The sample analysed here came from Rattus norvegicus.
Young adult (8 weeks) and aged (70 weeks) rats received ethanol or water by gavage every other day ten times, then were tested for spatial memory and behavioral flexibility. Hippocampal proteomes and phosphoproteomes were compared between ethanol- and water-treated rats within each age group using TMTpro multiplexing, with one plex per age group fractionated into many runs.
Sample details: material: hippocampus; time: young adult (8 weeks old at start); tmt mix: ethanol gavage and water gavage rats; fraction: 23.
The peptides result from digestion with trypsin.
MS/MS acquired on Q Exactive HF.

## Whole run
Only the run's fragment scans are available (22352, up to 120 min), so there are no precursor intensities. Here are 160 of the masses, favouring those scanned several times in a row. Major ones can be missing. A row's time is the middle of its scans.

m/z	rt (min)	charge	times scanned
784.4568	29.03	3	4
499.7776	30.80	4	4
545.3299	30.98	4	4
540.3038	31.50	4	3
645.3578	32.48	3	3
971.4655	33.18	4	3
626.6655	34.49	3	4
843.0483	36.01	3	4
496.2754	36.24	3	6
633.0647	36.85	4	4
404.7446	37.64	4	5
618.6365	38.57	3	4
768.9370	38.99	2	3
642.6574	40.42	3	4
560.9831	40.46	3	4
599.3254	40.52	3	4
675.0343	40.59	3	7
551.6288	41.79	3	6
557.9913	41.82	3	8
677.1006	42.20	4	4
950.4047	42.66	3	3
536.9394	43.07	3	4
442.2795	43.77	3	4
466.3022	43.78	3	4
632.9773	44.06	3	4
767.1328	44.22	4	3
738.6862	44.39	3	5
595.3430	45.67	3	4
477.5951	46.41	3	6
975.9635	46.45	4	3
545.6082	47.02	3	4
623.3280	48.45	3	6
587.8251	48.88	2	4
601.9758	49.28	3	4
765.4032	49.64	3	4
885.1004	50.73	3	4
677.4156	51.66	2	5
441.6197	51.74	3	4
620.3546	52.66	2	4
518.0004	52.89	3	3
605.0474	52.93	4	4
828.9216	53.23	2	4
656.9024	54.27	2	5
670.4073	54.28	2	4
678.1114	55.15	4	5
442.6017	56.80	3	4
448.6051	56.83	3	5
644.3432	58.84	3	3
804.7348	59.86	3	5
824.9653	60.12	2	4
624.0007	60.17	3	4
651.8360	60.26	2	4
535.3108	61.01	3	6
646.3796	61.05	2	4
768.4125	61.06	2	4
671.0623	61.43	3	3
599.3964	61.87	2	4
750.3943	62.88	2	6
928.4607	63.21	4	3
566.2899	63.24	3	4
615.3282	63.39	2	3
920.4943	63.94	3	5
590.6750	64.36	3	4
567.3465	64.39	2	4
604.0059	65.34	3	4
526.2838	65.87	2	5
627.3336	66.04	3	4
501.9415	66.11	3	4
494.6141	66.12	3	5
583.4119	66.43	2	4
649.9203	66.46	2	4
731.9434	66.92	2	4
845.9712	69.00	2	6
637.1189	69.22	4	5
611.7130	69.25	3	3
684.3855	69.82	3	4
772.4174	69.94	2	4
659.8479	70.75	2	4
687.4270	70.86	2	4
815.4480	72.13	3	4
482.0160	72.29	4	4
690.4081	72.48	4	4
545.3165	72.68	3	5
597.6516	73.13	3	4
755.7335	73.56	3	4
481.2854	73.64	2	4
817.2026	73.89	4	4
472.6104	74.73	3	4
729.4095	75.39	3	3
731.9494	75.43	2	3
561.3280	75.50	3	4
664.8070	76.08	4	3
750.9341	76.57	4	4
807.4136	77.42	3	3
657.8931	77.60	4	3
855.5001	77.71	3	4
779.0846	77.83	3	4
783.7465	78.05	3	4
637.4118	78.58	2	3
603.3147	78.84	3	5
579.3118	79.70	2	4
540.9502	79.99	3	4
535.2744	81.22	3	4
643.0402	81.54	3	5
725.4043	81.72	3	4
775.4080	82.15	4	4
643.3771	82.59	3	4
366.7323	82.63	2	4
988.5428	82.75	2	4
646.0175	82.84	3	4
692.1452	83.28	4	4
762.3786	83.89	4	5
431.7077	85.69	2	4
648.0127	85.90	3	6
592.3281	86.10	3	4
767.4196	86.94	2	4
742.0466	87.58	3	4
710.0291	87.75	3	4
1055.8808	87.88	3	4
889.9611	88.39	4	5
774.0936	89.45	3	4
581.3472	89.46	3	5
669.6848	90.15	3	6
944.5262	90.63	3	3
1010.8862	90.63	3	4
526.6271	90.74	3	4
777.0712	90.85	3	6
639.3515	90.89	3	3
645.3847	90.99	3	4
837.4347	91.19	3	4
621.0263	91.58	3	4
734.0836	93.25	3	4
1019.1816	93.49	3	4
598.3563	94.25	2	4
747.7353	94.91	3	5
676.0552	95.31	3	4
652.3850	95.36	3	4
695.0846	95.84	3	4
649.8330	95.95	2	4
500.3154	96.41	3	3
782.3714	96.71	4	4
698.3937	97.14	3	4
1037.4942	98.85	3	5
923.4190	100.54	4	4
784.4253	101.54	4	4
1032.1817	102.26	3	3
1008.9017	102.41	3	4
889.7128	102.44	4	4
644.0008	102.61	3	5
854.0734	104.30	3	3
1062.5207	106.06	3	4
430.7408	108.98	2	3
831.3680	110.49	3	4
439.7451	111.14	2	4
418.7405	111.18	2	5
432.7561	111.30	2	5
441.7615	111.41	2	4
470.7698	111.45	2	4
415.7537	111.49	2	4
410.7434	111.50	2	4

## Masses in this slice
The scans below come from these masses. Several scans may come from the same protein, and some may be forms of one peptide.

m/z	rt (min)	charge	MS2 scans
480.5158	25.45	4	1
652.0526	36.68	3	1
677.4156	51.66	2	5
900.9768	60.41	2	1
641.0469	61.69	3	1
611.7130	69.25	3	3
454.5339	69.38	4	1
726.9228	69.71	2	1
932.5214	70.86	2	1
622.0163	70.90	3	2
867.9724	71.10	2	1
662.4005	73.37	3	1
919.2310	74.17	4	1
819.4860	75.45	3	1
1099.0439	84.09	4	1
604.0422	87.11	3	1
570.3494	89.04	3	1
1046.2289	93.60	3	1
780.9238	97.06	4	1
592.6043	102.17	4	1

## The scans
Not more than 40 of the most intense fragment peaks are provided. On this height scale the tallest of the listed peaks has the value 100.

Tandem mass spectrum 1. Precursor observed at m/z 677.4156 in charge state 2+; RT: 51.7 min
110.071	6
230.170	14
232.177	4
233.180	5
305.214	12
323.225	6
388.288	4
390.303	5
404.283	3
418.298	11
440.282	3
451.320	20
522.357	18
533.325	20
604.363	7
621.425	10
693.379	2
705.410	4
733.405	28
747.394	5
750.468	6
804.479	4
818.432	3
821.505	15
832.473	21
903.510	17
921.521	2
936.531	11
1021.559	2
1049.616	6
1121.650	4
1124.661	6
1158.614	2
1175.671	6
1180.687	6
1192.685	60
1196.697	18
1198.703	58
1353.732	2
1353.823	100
Possible peptides:
1. [+304.2071]-LDAEVAK[+304.2071]	99%
Source protein: Catenin alpha-2 (Ctnna2, A0ABK0LFY4)
Assignments: intact tag 305.214, a1 390.303, b1 418.298, y1 451.320, y2 522.357, b2 533.325, b3 604.363, y3 621.425, a4 705.410, b4 733.405, y4 750.468, y5-17 804.479, y5 821.505, b5 832.473, b6 903.510, y6 936.531, parent 1353.823

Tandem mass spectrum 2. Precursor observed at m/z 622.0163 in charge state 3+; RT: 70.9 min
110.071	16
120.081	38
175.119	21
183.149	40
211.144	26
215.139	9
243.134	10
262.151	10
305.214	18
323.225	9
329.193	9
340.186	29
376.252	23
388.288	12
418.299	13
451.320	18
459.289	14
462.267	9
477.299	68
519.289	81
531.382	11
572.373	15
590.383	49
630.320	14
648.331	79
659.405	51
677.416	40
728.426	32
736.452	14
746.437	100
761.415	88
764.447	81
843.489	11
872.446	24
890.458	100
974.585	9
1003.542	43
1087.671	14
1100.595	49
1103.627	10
Possible peptides:
1. [+304.2071]-ATISSPLELEGTVSR	99%
Source protein: BLOC-1-related complex subunit 6 (Borcs6, Q66H43)
Assignments: y1 175.119, internal PL-28 183.149, internal PL 211.144, internal TI 215.139, internal LE 243.134, y2 262.151, intact tag 305.214, internal PLE 340.186, b1 376.252, b2-18 459.289, y4 462.267, b2 477.299, y5 519.289, b3-18 572.373, b3 590.383, y6-18 630.320, y6 648.331, b4-18 659.405, b4 677.416, a5 736.452, b5-18 746.437, y7 761.415, b5 764.447, b6-18 843.489, y8-18 872.446, y8 890.458, b7 974.585, y9 1003.542, y10 1100.595, b8 1103.627

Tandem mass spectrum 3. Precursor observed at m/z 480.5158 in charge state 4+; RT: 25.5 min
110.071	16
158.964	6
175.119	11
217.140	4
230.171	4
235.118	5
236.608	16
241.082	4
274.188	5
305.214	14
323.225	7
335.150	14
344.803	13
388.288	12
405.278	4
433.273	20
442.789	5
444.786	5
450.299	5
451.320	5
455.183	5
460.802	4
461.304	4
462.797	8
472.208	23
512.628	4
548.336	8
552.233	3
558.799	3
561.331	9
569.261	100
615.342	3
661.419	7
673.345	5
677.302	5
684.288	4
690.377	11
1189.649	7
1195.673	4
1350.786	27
Possible peptides:
1. [+304.2071]-QQELK[+304.2071]DPHC[+57.0215]R	99%
Source protein: Catenin alpha-2 (Ctnna2, A0ABK0LFY4)
Assignments: immonium H 110.071, y1 175.119, internal PH 235.118, y3(2+) 236.608, intact tag 305.214, y2 335.150, a1 405.278, b1 433.273, y3-17 455.183, y3 472.208, internal K[+304.2071]D 548.336, y4-17 552.233, y6(2+) 558.799, b2 561.331, y4 569.261, y7(2+) 615.342, internal LK[+304.2071]D 661.419, b3-17 673.345, y5 684.288, b3 690.377, b6 1350.786

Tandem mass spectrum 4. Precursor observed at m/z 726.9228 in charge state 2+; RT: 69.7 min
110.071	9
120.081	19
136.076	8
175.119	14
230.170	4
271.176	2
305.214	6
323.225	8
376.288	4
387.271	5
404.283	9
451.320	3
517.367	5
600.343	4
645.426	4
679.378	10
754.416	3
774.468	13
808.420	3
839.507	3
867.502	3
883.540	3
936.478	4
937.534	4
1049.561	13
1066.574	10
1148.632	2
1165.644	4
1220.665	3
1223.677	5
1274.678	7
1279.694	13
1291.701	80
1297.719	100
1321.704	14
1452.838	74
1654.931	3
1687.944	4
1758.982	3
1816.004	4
Possible peptides:
1. [+304.2071]-VLQEYEVLR	99%
Source protein: Striated muscle-specific serine/threonine-protein kinase (Speg, Q63638)
Assignments: immonium Y 136.076, y1 175.119, y2-17 271.176, intact tag 305.214, a1 376.288, y3 387.271, b1 404.283, b2 517.367, b3 645.426, y5 679.378, b4 774.468, y6 808.420, y7 936.478, b5 937.534, y8 1049.561, b6 1066.574, b7 1165.644, parent 1452.838

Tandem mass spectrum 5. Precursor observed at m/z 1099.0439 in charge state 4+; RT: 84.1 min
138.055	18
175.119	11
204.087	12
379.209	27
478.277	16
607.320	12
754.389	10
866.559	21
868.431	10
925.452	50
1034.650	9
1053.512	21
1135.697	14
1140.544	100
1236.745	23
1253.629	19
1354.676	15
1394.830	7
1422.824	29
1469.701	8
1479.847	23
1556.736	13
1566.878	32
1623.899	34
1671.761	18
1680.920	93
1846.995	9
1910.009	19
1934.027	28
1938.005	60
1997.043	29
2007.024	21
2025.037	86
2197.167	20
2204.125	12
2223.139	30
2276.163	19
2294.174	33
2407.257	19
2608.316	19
Possible peptides:
1. [+304.2071]-EK[+304.2071]PATTWGSGGPC[+57.0215]SPTALSDIDSDTISQGNFEVGFR	95%
Source protein: Kinase non-catalytic C-lobe domain-containing protein 1 (Kndc1, D4A8Q2)
Assignments: y1 175.119, y3 379.209, y4 478.277, y5 607.320, y6 754.389, b2 866.559, y7 868.431, y8 925.452, b4 1034.650, y9 1053.512, b5 1135.697, y10 1140.544, b6 1236.745, y11 1253.629, y12 1354.676, a7 1394.830, b7 1422.824, y13 1469.701, b8 1479.847, y14 1556.736, b9 1566.878, b10 1623.899, y15 1671.761, b11 1680.920, a13 1910.009, b13 1938.005, a14 1997.043, b14-18 2007.024, b14 2025.037, b16 2223.139, b17-18 2276.163, b17 2294.174, b18 2407.257

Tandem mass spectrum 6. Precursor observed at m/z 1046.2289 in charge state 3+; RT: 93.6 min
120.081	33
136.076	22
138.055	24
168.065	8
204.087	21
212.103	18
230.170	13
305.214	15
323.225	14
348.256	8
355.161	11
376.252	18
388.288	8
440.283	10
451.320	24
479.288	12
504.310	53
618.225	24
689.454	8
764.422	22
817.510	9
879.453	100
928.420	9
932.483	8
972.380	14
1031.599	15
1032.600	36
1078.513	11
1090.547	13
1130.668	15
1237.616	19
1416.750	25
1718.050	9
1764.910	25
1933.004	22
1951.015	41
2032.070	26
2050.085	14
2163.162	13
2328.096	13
Possible peptides:
1. [+304.2071]-ISALQSAGVIVSMSPAQLGTC[+57.0215]M[+15.9949]YK[+304.2071]	50%
2. [+304.2071]-ISALQSAGVIVSM[+15.9949]SPAQLGTC[+57.0215]MYK[+304.2071]	10%
Localization is not certain.
Source protein: Succinate--CoA ligase [ADP/GDP-forming] subunit alpha, mitochondrial (Suclg1, P13086), if the peptide is right
Assignments (first sequence): immonium Y 136.076, intact tag 305.214, y1 451.320, b4 689.454, b5 817.510, b8 1032.600
Likely also present: [+304.2071]-FFSDC[+57.0215]LK[+304.2071]EEVSVLPQEPEEDE, charge 3, m/z 1045.52; its peaks: y5 618.225, y8 972.380, b9 1764.910, b11 1951.015, b12 2050.085, b13 2163.162

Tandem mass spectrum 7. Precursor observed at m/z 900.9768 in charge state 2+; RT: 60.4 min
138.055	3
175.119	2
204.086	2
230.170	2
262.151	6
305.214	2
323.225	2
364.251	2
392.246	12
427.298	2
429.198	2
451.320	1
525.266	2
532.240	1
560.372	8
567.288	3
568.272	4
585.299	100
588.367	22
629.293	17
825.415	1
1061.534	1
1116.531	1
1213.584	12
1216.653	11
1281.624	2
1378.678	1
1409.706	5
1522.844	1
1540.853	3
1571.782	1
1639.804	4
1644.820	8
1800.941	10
Possible peptides:
1. [+304.2071]-SPVPPFTADPPESR	90%
Source protein: Striated muscle-specific serine/threonine-protein kinase (Speg, Q63638)
Assignments: y1 175.119, y2 262.151, intact tag 305.214, a1 364.251, b1 392.246, internal PFTAD 532.240, a3 560.372, y5-18 567.288, y5-17 568.272, y5 585.299, b3 588.367, internal PPFTAD 629.293, y10 1116.531, y11 1213.584, b9 1216.653, y13 1409.706, parent 1800.941

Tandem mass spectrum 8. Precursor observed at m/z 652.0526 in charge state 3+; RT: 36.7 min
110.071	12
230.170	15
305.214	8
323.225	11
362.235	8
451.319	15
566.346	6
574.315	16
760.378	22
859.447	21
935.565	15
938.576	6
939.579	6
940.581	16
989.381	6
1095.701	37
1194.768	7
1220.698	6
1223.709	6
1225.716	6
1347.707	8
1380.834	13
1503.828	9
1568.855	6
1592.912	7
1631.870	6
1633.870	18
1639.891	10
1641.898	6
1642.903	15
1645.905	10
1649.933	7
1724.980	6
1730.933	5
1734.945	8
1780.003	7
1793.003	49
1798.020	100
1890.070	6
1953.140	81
Possible peptides:
1. [+304.2071]-GPDGEVPK[+304.2071]DK[+304.2071]	99%
Source protein: Interferon regulatory factor 3 (Irf3, F7EXX5)
Assignments: intact tag 305.214, b1 362.235, y1 451.319, y2 566.346, b3 574.315, b5 760.378, b6 859.447, y4 1095.701, y5 1194.768, y7 1380.834, b9 1503.828, y9 1592.912

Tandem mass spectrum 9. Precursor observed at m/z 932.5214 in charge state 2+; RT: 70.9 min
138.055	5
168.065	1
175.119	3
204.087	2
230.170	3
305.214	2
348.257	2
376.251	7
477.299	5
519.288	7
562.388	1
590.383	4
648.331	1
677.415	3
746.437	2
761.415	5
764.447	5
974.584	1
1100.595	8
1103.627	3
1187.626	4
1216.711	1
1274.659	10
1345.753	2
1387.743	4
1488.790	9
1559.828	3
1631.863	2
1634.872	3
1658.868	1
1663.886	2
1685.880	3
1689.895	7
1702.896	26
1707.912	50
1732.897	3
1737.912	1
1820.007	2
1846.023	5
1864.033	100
The same neutral mass as scan 2, at another charge and at about the same time. Recurring here: scan 2's b5, b7, b8, y1, y5, y6, y7 and y10.
Possible peptides:
1. [+304.2071]-ATISSPLELEGTVSR	99%
Source protein: BLOC-1-related complex subunit 6 (Borcs6, Q66H43)
Assignments: y1 175.119, intact tag 305.214, a1 348.257, b1 376.251, b2 477.299, y5 519.288, a3 562.388, b3 590.383, y6 648.331, b4 677.415, b5-18 746.437, y7 761.415, b5 764.447, b7 974.584, y10 1100.595, b8 1103.627, y11 1187.626, b9 1216.711, y12 1274.659, b10 1345.753, y13 1387.743, y14 1488.790, parent 1864.033

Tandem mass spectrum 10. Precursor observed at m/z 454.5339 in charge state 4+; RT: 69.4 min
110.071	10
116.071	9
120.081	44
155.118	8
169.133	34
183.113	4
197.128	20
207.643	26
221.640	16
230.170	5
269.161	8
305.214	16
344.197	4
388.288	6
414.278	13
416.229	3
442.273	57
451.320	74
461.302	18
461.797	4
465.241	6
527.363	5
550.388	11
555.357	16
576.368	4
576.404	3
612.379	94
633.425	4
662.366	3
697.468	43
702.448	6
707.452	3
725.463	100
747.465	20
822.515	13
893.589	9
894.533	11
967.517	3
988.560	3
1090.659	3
Possible peptides:
1. [+304.2071]-HLGLPVFNT[-18.0106]VK[+304.2071]	90%
Source protein: Succinate--CoA ligase [ADP/GDP-forming] subunit alpha, mitochondrial (Suclg1, P13086)
Assignments: immonium H 110.071, immonium F 120.081, internal T[-18.0106]V-28 155.118, internal PV-28 169.133, internal T[-18.0106]V 183.113, internal PV 197.128, b1(2+) 221.640, intact tag 305.214, internal PVF 344.197, a1 414.278, b1 442.273, y1 451.320, a2 527.363, y2 550.388, b2 555.357, b3 612.379, y3 633.425, a4 697.468, b4-18 707.452, b4 725.463, y4 747.465, b5 822.515, y5 894.533, y7 1090.659

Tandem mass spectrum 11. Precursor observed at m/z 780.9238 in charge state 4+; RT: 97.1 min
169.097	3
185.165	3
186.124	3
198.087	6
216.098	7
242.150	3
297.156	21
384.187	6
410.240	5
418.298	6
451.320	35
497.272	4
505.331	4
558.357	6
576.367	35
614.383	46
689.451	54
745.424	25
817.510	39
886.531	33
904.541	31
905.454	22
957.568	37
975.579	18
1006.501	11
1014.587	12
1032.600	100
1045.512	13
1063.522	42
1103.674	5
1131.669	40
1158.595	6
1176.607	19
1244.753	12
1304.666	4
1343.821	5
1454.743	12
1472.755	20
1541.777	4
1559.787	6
Possible peptides:
1. [+304.2071]-ISALQSAGVIVSMSPAQLGTC[+57.0215]MYK[+304.2071]	99%
Source protein: Succinate--CoA ligase [ADP/GDP-forming] subunit alpha, mitochondrial (Suclg1, P13086)
Assignments: internal PA 169.097, internal QS-18 198.087, internal QS 216.098, internal LQ 242.150, internal PAQ 297.156, internal SPAQ 384.187, internal PAQL 410.240, b1 418.298, y1 451.320, b2 505.331, b3-18 558.357, b3 576.367, y2 614.383, b4 689.451, y3 745.424, b5 817.510, b6-18 886.531, b6 904.541, y4 905.454, b7-18 957.568, b7 975.579, y5 1006.501, b8-18 1014.587, b8 1032.600, y6-18 1045.512, y6 1063.522, a9 1103.674, b9 1131.669, y7-18 1158.595, y7 1176.607, b10 1244.753, y8 1304.666, b11 1343.821, y10-18 1454.743, y10 1472.755, y11-18 1541.777, y11 1559.787

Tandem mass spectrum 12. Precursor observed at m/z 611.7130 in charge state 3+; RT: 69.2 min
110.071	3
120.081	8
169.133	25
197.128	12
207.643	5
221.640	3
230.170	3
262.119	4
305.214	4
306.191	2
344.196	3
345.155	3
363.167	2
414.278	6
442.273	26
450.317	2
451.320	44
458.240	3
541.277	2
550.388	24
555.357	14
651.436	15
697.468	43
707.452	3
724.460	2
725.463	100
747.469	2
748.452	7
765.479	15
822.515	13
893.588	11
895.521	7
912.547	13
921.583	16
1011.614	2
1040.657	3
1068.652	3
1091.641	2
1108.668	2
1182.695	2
Relative to scan 10, this peptide measures about 18.01 Da heavier. Shared peaks include that scan's b1, b1(2+), b2, b4, b5, y1 and y2. Moved by the same mass: that scan's y3 to 651.436, y4 to 765.479, y5 to 912.547, y7 to 1108.668.
Possible peptides:
1. [+304.2071]-HLGLPVFNTVK[+304.2071]	99%
Source protein: Succinate--CoA ligase [ADP/GDP-forming] subunit alpha, mitochondrial (Suclg1, P13086)
Assignments: immonium H 110.071, immonium F 120.081, internal PV-28 169.133, internal PV 197.128, b1(2+) 221.640, internal FN 262.119, intact tag 305.214, internal PVF 344.196, internal FNT-18 345.155, internal FNT 363.167, a1 414.278, b1 442.273, y1 451.320, internal PVFN 458.240, y2 550.388, b2 555.357, y3 651.436, a4 697.468, b4-18 707.452, b4 725.463, y4-18 747.469, y4-17 748.452, y4 765.479, b5 822.515, a6 893.588, y5-17 895.521, y5 912.547, b6 921.583, y6 1011.614, a7 1040.657, b7 1068.652, y7-17 1091.641, y7 1108.668, b8 1182.695

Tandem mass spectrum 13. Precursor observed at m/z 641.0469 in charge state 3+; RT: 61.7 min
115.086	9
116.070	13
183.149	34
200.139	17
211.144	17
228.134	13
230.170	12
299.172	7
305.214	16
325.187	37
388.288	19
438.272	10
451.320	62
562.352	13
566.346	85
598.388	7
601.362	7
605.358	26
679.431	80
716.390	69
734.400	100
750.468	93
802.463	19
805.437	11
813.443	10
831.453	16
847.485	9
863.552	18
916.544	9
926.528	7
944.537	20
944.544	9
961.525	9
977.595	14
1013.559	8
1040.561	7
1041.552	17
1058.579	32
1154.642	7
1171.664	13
Possible peptides:
1. EK[+304.2071]GDPLNIAIDK[+304.2071]	99%
Source protein: Catenin alpha-2 (Ctnna2, A0ABK0LFY4)
Assignments: internal PL-28 183.149, internal LN-28 200.139, internal PL 211.144, internal LN 228.134, internal NIA 299.172, intact tag 305.214, internal PLN 325.187, internal PLNI 438.272, y1 451.320, b2 562.352, y2 566.346, b3-18 601.362, internal K[+304.2071]GD 605.358, y3 679.431, b4-18 716.390, b4 734.400, y4 750.468, b5-18 813.443, b5 831.453, y5 863.552, a6 916.544, b6-18 926.528, b6 944.537, y6 977.595, b7-18 1040.561, b7-17 1041.552, b7 1058.579, b8-17 1154.642, b8 1171.664

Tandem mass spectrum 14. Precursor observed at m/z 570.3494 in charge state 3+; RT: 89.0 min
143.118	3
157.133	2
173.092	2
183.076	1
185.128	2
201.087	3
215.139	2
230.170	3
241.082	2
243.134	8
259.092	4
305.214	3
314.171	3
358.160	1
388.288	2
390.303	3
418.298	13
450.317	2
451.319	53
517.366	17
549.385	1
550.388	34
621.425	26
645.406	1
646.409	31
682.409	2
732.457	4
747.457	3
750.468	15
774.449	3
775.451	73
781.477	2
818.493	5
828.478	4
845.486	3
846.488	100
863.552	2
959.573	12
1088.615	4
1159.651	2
Possible peptides:
1. [+304.2071]-IVEEALEAVK[+304.2071]	99%
Source protein: Catenin alpha-2 (Ctnna2, A0ABK0LFY4)
Assignments: internal AL-28 157.133, internal EA-28 173.092, internal EA-18 183.076, internal AL 185.128, internal EA 201.087, internal LE-28 215.139, internal EE-18 241.082, internal LE 243.134, internal EE 259.092, intact tag 305.214, internal EAL 314.171, internal VEE 358.160, a1 390.303, b1 418.298, y1 451.319, b2 517.366, y2 550.388, y3 621.425, b3 646.409, y4-18 732.457, a4 747.457, y4 750.468, b4 775.451, a5 818.493, b5-18 828.478, b5 846.488, y5 863.552, b6 959.573, b7 1088.615, b8 1159.651

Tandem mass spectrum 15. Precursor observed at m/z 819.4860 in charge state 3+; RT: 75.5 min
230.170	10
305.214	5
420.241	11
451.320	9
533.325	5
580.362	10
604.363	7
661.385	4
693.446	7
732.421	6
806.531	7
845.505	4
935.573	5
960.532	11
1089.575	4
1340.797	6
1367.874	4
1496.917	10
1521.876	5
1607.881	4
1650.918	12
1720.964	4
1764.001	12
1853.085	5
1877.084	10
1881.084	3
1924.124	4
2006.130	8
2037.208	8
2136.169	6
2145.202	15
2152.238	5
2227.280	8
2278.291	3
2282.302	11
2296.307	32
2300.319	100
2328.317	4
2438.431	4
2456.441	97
Possible peptides:
1. [+304.2071]-DLAGALDEK[+304.2071]ELIEK[+304.2071]	99%
Source protein: Similar to ADP-ribosylation factor-like 10B (Predicted) (Arl8a, A6ICE2)
Assignments: intact tag 305.214, b1 420.241, y1 451.320, b2 533.325, y2 580.362, b3 604.363, b4 661.385, y3 693.446, b5 732.421, y4 806.531, b6 845.505, y5 935.573, b7 960.532, b8 1089.575, y6 1367.874, y7 1496.917, b9 1521.876, b10 1650.918, b11 1764.001, y11 1853.085, b12 1877.084, y12 1924.124, b13 2006.130, y13 2037.208, parent 2456.441

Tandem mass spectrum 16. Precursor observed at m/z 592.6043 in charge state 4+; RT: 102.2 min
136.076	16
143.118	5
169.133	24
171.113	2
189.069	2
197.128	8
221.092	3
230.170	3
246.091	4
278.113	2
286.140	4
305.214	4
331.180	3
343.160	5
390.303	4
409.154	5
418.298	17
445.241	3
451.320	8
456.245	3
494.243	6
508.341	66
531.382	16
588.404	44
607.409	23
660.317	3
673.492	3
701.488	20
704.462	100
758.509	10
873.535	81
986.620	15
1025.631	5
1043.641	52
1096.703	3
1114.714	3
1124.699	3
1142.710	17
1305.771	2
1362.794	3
Possible peptides:
1. [+304.2071]-ILGLGDLGVYGMGIPVGK[+304.2071]	99%
Source protein: Malic enzyme (Me2, A0A0G2K502)
Assignments: immonium Y 136.076, internal LG-28 143.118, internal PV-28 169.133, internal LG 171.113, internal GM 189.069, internal PV 197.128, internal YG 221.092, internal GMG 246.091, internal LGD 286.140, intact tag 305.214, internal GLGD 343.160, a1 390.303, internal YGMG 409.154, b1 418.298, y1 451.320, y2 508.341, b2 531.382, b3 588.404, y3 607.409, a4 673.492, b4 701.488, y4 704.462, b5 758.509, b6 873.535, b7 986.620, b8-18 1025.631, b8 1043.641, a9 1114.714, b9-18 1124.699, b9 1142.710, b10 1305.771, b11 1362.794

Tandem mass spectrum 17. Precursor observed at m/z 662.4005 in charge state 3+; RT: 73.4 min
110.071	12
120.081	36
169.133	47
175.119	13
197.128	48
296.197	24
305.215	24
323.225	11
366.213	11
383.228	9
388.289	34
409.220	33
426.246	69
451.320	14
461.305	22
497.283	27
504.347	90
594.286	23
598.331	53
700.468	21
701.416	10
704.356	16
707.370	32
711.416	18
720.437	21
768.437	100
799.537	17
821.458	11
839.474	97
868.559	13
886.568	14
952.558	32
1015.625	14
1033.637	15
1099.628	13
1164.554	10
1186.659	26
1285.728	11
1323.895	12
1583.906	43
Possible peptides:
1. AK[+304.2071]PVVSFIAGITAPPGR	99%
Source protein: Succinate--CoA ligase [ADP/GDP-forming] subunit alpha, mitochondrial (Suclg1, P13086)
Assignments: immonium F 120.081, internal PV-28 169.133, y1 175.119, internal PV 197.128, internal PVV 296.197, intact tag 305.215, internal PVVS 383.228, y4-17 409.220, y4 426.246, y5 497.283, b2 504.347, y6 598.331, b4 700.468, y7 711.416, y8 768.437, b5 799.537, y9-18 821.458, y9 839.474, b6-18 868.559, b6 886.568, y10 952.558, b7-18 1015.625, b7 1033.637, y11 1099.628, y12 1186.659, y13 1285.728

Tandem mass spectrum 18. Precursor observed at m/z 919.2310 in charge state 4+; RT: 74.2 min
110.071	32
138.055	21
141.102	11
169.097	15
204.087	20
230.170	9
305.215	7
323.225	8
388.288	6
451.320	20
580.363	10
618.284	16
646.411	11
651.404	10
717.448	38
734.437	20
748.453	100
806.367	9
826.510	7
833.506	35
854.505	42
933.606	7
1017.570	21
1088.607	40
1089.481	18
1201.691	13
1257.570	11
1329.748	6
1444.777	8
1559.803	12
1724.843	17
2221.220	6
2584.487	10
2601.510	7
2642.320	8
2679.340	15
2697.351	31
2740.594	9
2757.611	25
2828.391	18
Possible peptides:
1. [+304.2071]-DLLAHYAIQDDLDK[+304.2071]DC[+57.0215]SNMVPAEK[+304.2071]	99%
Source protein: Acyl-coenzyme A thioesterase 11 (Acot11, F1LX28)
Assignments: immonium H 110.071, internal PA-28 141.102, internal PA 169.097, intact tag 305.215, y1 451.320, y2 580.363, b3 646.411, y3 651.404, b4 717.448, y4 748.453, a5 826.510, b5 854.505, b6 1017.570, b7 1088.607, b8 1201.691, b9 1329.748, b10 1444.777, b11 1559.803, b18-17 2679.340

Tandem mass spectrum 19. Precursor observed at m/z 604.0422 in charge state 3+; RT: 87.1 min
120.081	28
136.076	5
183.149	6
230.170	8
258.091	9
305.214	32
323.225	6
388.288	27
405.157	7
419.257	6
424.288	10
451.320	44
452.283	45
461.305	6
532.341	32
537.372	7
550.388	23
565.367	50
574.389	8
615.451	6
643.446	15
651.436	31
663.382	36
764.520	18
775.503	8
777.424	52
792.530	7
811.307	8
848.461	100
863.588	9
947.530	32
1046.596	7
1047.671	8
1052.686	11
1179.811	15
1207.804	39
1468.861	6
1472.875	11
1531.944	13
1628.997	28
Possible peptides:
1. [+304.2071]-NLMNAVVLTVK[+304.2071]	99%
Source protein: Catenin alpha-2 (Ctnna2, A0ABK0LFY4)
Assignments: intact tag 305.214, b1 419.257, y1 451.320, b2 532.341, y2 550.388, y8-18(2+) 565.367, y3 651.436, b3 663.382, y4 764.520, b4 777.424, b5 848.461, y5 863.588, b6 947.530, b7 1046.596

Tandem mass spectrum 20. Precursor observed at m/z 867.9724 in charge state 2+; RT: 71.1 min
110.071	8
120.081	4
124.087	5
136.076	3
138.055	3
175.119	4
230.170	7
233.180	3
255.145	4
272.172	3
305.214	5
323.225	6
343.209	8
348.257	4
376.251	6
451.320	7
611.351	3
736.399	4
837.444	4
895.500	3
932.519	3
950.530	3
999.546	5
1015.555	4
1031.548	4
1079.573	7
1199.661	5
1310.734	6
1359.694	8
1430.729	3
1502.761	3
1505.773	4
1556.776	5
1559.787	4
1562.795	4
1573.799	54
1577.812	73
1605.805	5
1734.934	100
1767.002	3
Possible peptides:
1. [+304.2071]-AC[+57.0215]SITLELAEAPR	99%
Source protein: Striated muscle-specific serine/threonine-protein kinase (Speg, Q63638)
Assignments: y1 175.119, y2-17 255.145, y2 272.172, intact tag 305.214, y3 343.209, a1 348.257, b1 376.251, b4 736.399, b5 837.444, b6-18 932.519, b6 950.530, y9 999.546, b7 1079.573, y11 1199.661, y12 1359.694, parent 1734.934

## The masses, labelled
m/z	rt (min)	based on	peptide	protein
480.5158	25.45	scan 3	[+304.2071]-QQELK[+304.2071]DPHC[+57.0215]R	Ctnna2
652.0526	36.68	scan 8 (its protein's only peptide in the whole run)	[+304.2071]-GPDGEVPK[+304.2071]DK[+304.2071]	Irf3 (rests on one peptide)
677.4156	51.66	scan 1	[+304.2071]-LDAEVAK[+304.2071]	Ctnna2
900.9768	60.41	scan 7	[+304.2071]-SPVPPFTADPPESR	Speg
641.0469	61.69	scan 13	EK[+304.2071]GDPLNIAIDK[+304.2071]	Ctnna2
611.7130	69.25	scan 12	[+304.2071]-HLGLPVFNTVK[+304.2071]	Suclg1
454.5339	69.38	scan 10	[+304.2071]-HLGLPVFNT[-18.0106]VK[+304.2071]	Suclg1
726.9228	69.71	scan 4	[+304.2071]-VLQEYEVLR	Speg
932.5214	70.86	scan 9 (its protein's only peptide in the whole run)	[+304.2071]-ATISSPLELEGTVSR	Borcs6 (rests on one peptide)
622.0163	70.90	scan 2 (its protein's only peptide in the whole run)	[+304.2071]-ATISSPLELEGTVSR	Borcs6 (rests on one peptide)
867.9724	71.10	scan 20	[+304.2071]-AC[+57.0215]SITLELAEAPR	Speg
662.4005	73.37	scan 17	AK[+304.2071]PVVSFIAGITAPPGR	Suclg1
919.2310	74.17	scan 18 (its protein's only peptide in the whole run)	[+304.2071]-DLLAHYAIQDDLDK[+304.2071]DC[+57.0215]SNMVPAEK[+304.2071]	Acot11 (rests on one peptide)
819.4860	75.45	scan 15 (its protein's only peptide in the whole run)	[+304.2071]-DLAGALDEK[+304.2071]ELIEK[+304.2071]	Arl8a (rests on one peptide)
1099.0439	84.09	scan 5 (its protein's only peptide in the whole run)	[+304.2071]-EK[+304.2071]PATTWGSGGPC[+57.0215]SPTALSDIDSDTISQGNFEVGFR	Kndc1 (rests on one peptide)
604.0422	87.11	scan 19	[+304.2071]-NLMNAVVLTVK[+304.2071]	Ctnna2
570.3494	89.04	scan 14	[+304.2071]-IVEEALEAVK[+304.2071]	Ctnna2
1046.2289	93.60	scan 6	[+304.2071]-ISALQSAGVIVSMSPAQLGTC[+57.0215]M[+15.9949]YK[+304.2071] (only a guess)	Suclg1, if the peptide is right
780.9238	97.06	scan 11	[+304.2071]-ISALQSAGVIVSMSPAQLGTC[+57.0215]MYK[+304.2071]	Suclg1
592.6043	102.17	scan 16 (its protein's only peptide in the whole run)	[+304.2071]-ILGLGDLGVYGMGIPVGK[+304.2071]	Me2 (rests on one peptide)

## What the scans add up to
- Scans 1, 3, 13, 14 and 19: 5 peptides of Catenin alpha-2 (Ctnna2, A0ABK0LFY4). These scans cover residues 168-177, 207-216, 370-381, 710-716 and 884-894 of its 966 residues.
- Scans 4, 7 and 20: 3 peptides of Striated muscle-specific serine/threonine-protein kinase (Speg, Q63638). These scans cover residues 614-627, 1479-1491 and 2999-3007 of its 3259 residues.
- Scans 10, 11, 12 and 17: 3 peptides of Succinate--CoA ligase [ADP/GDP-forming] subunit alpha, mitochondrial (Suclg1, P13086). These scans cover residues 95-105, 279-295 and 315-338 of its 346 residues. Scan 6 may belong here too.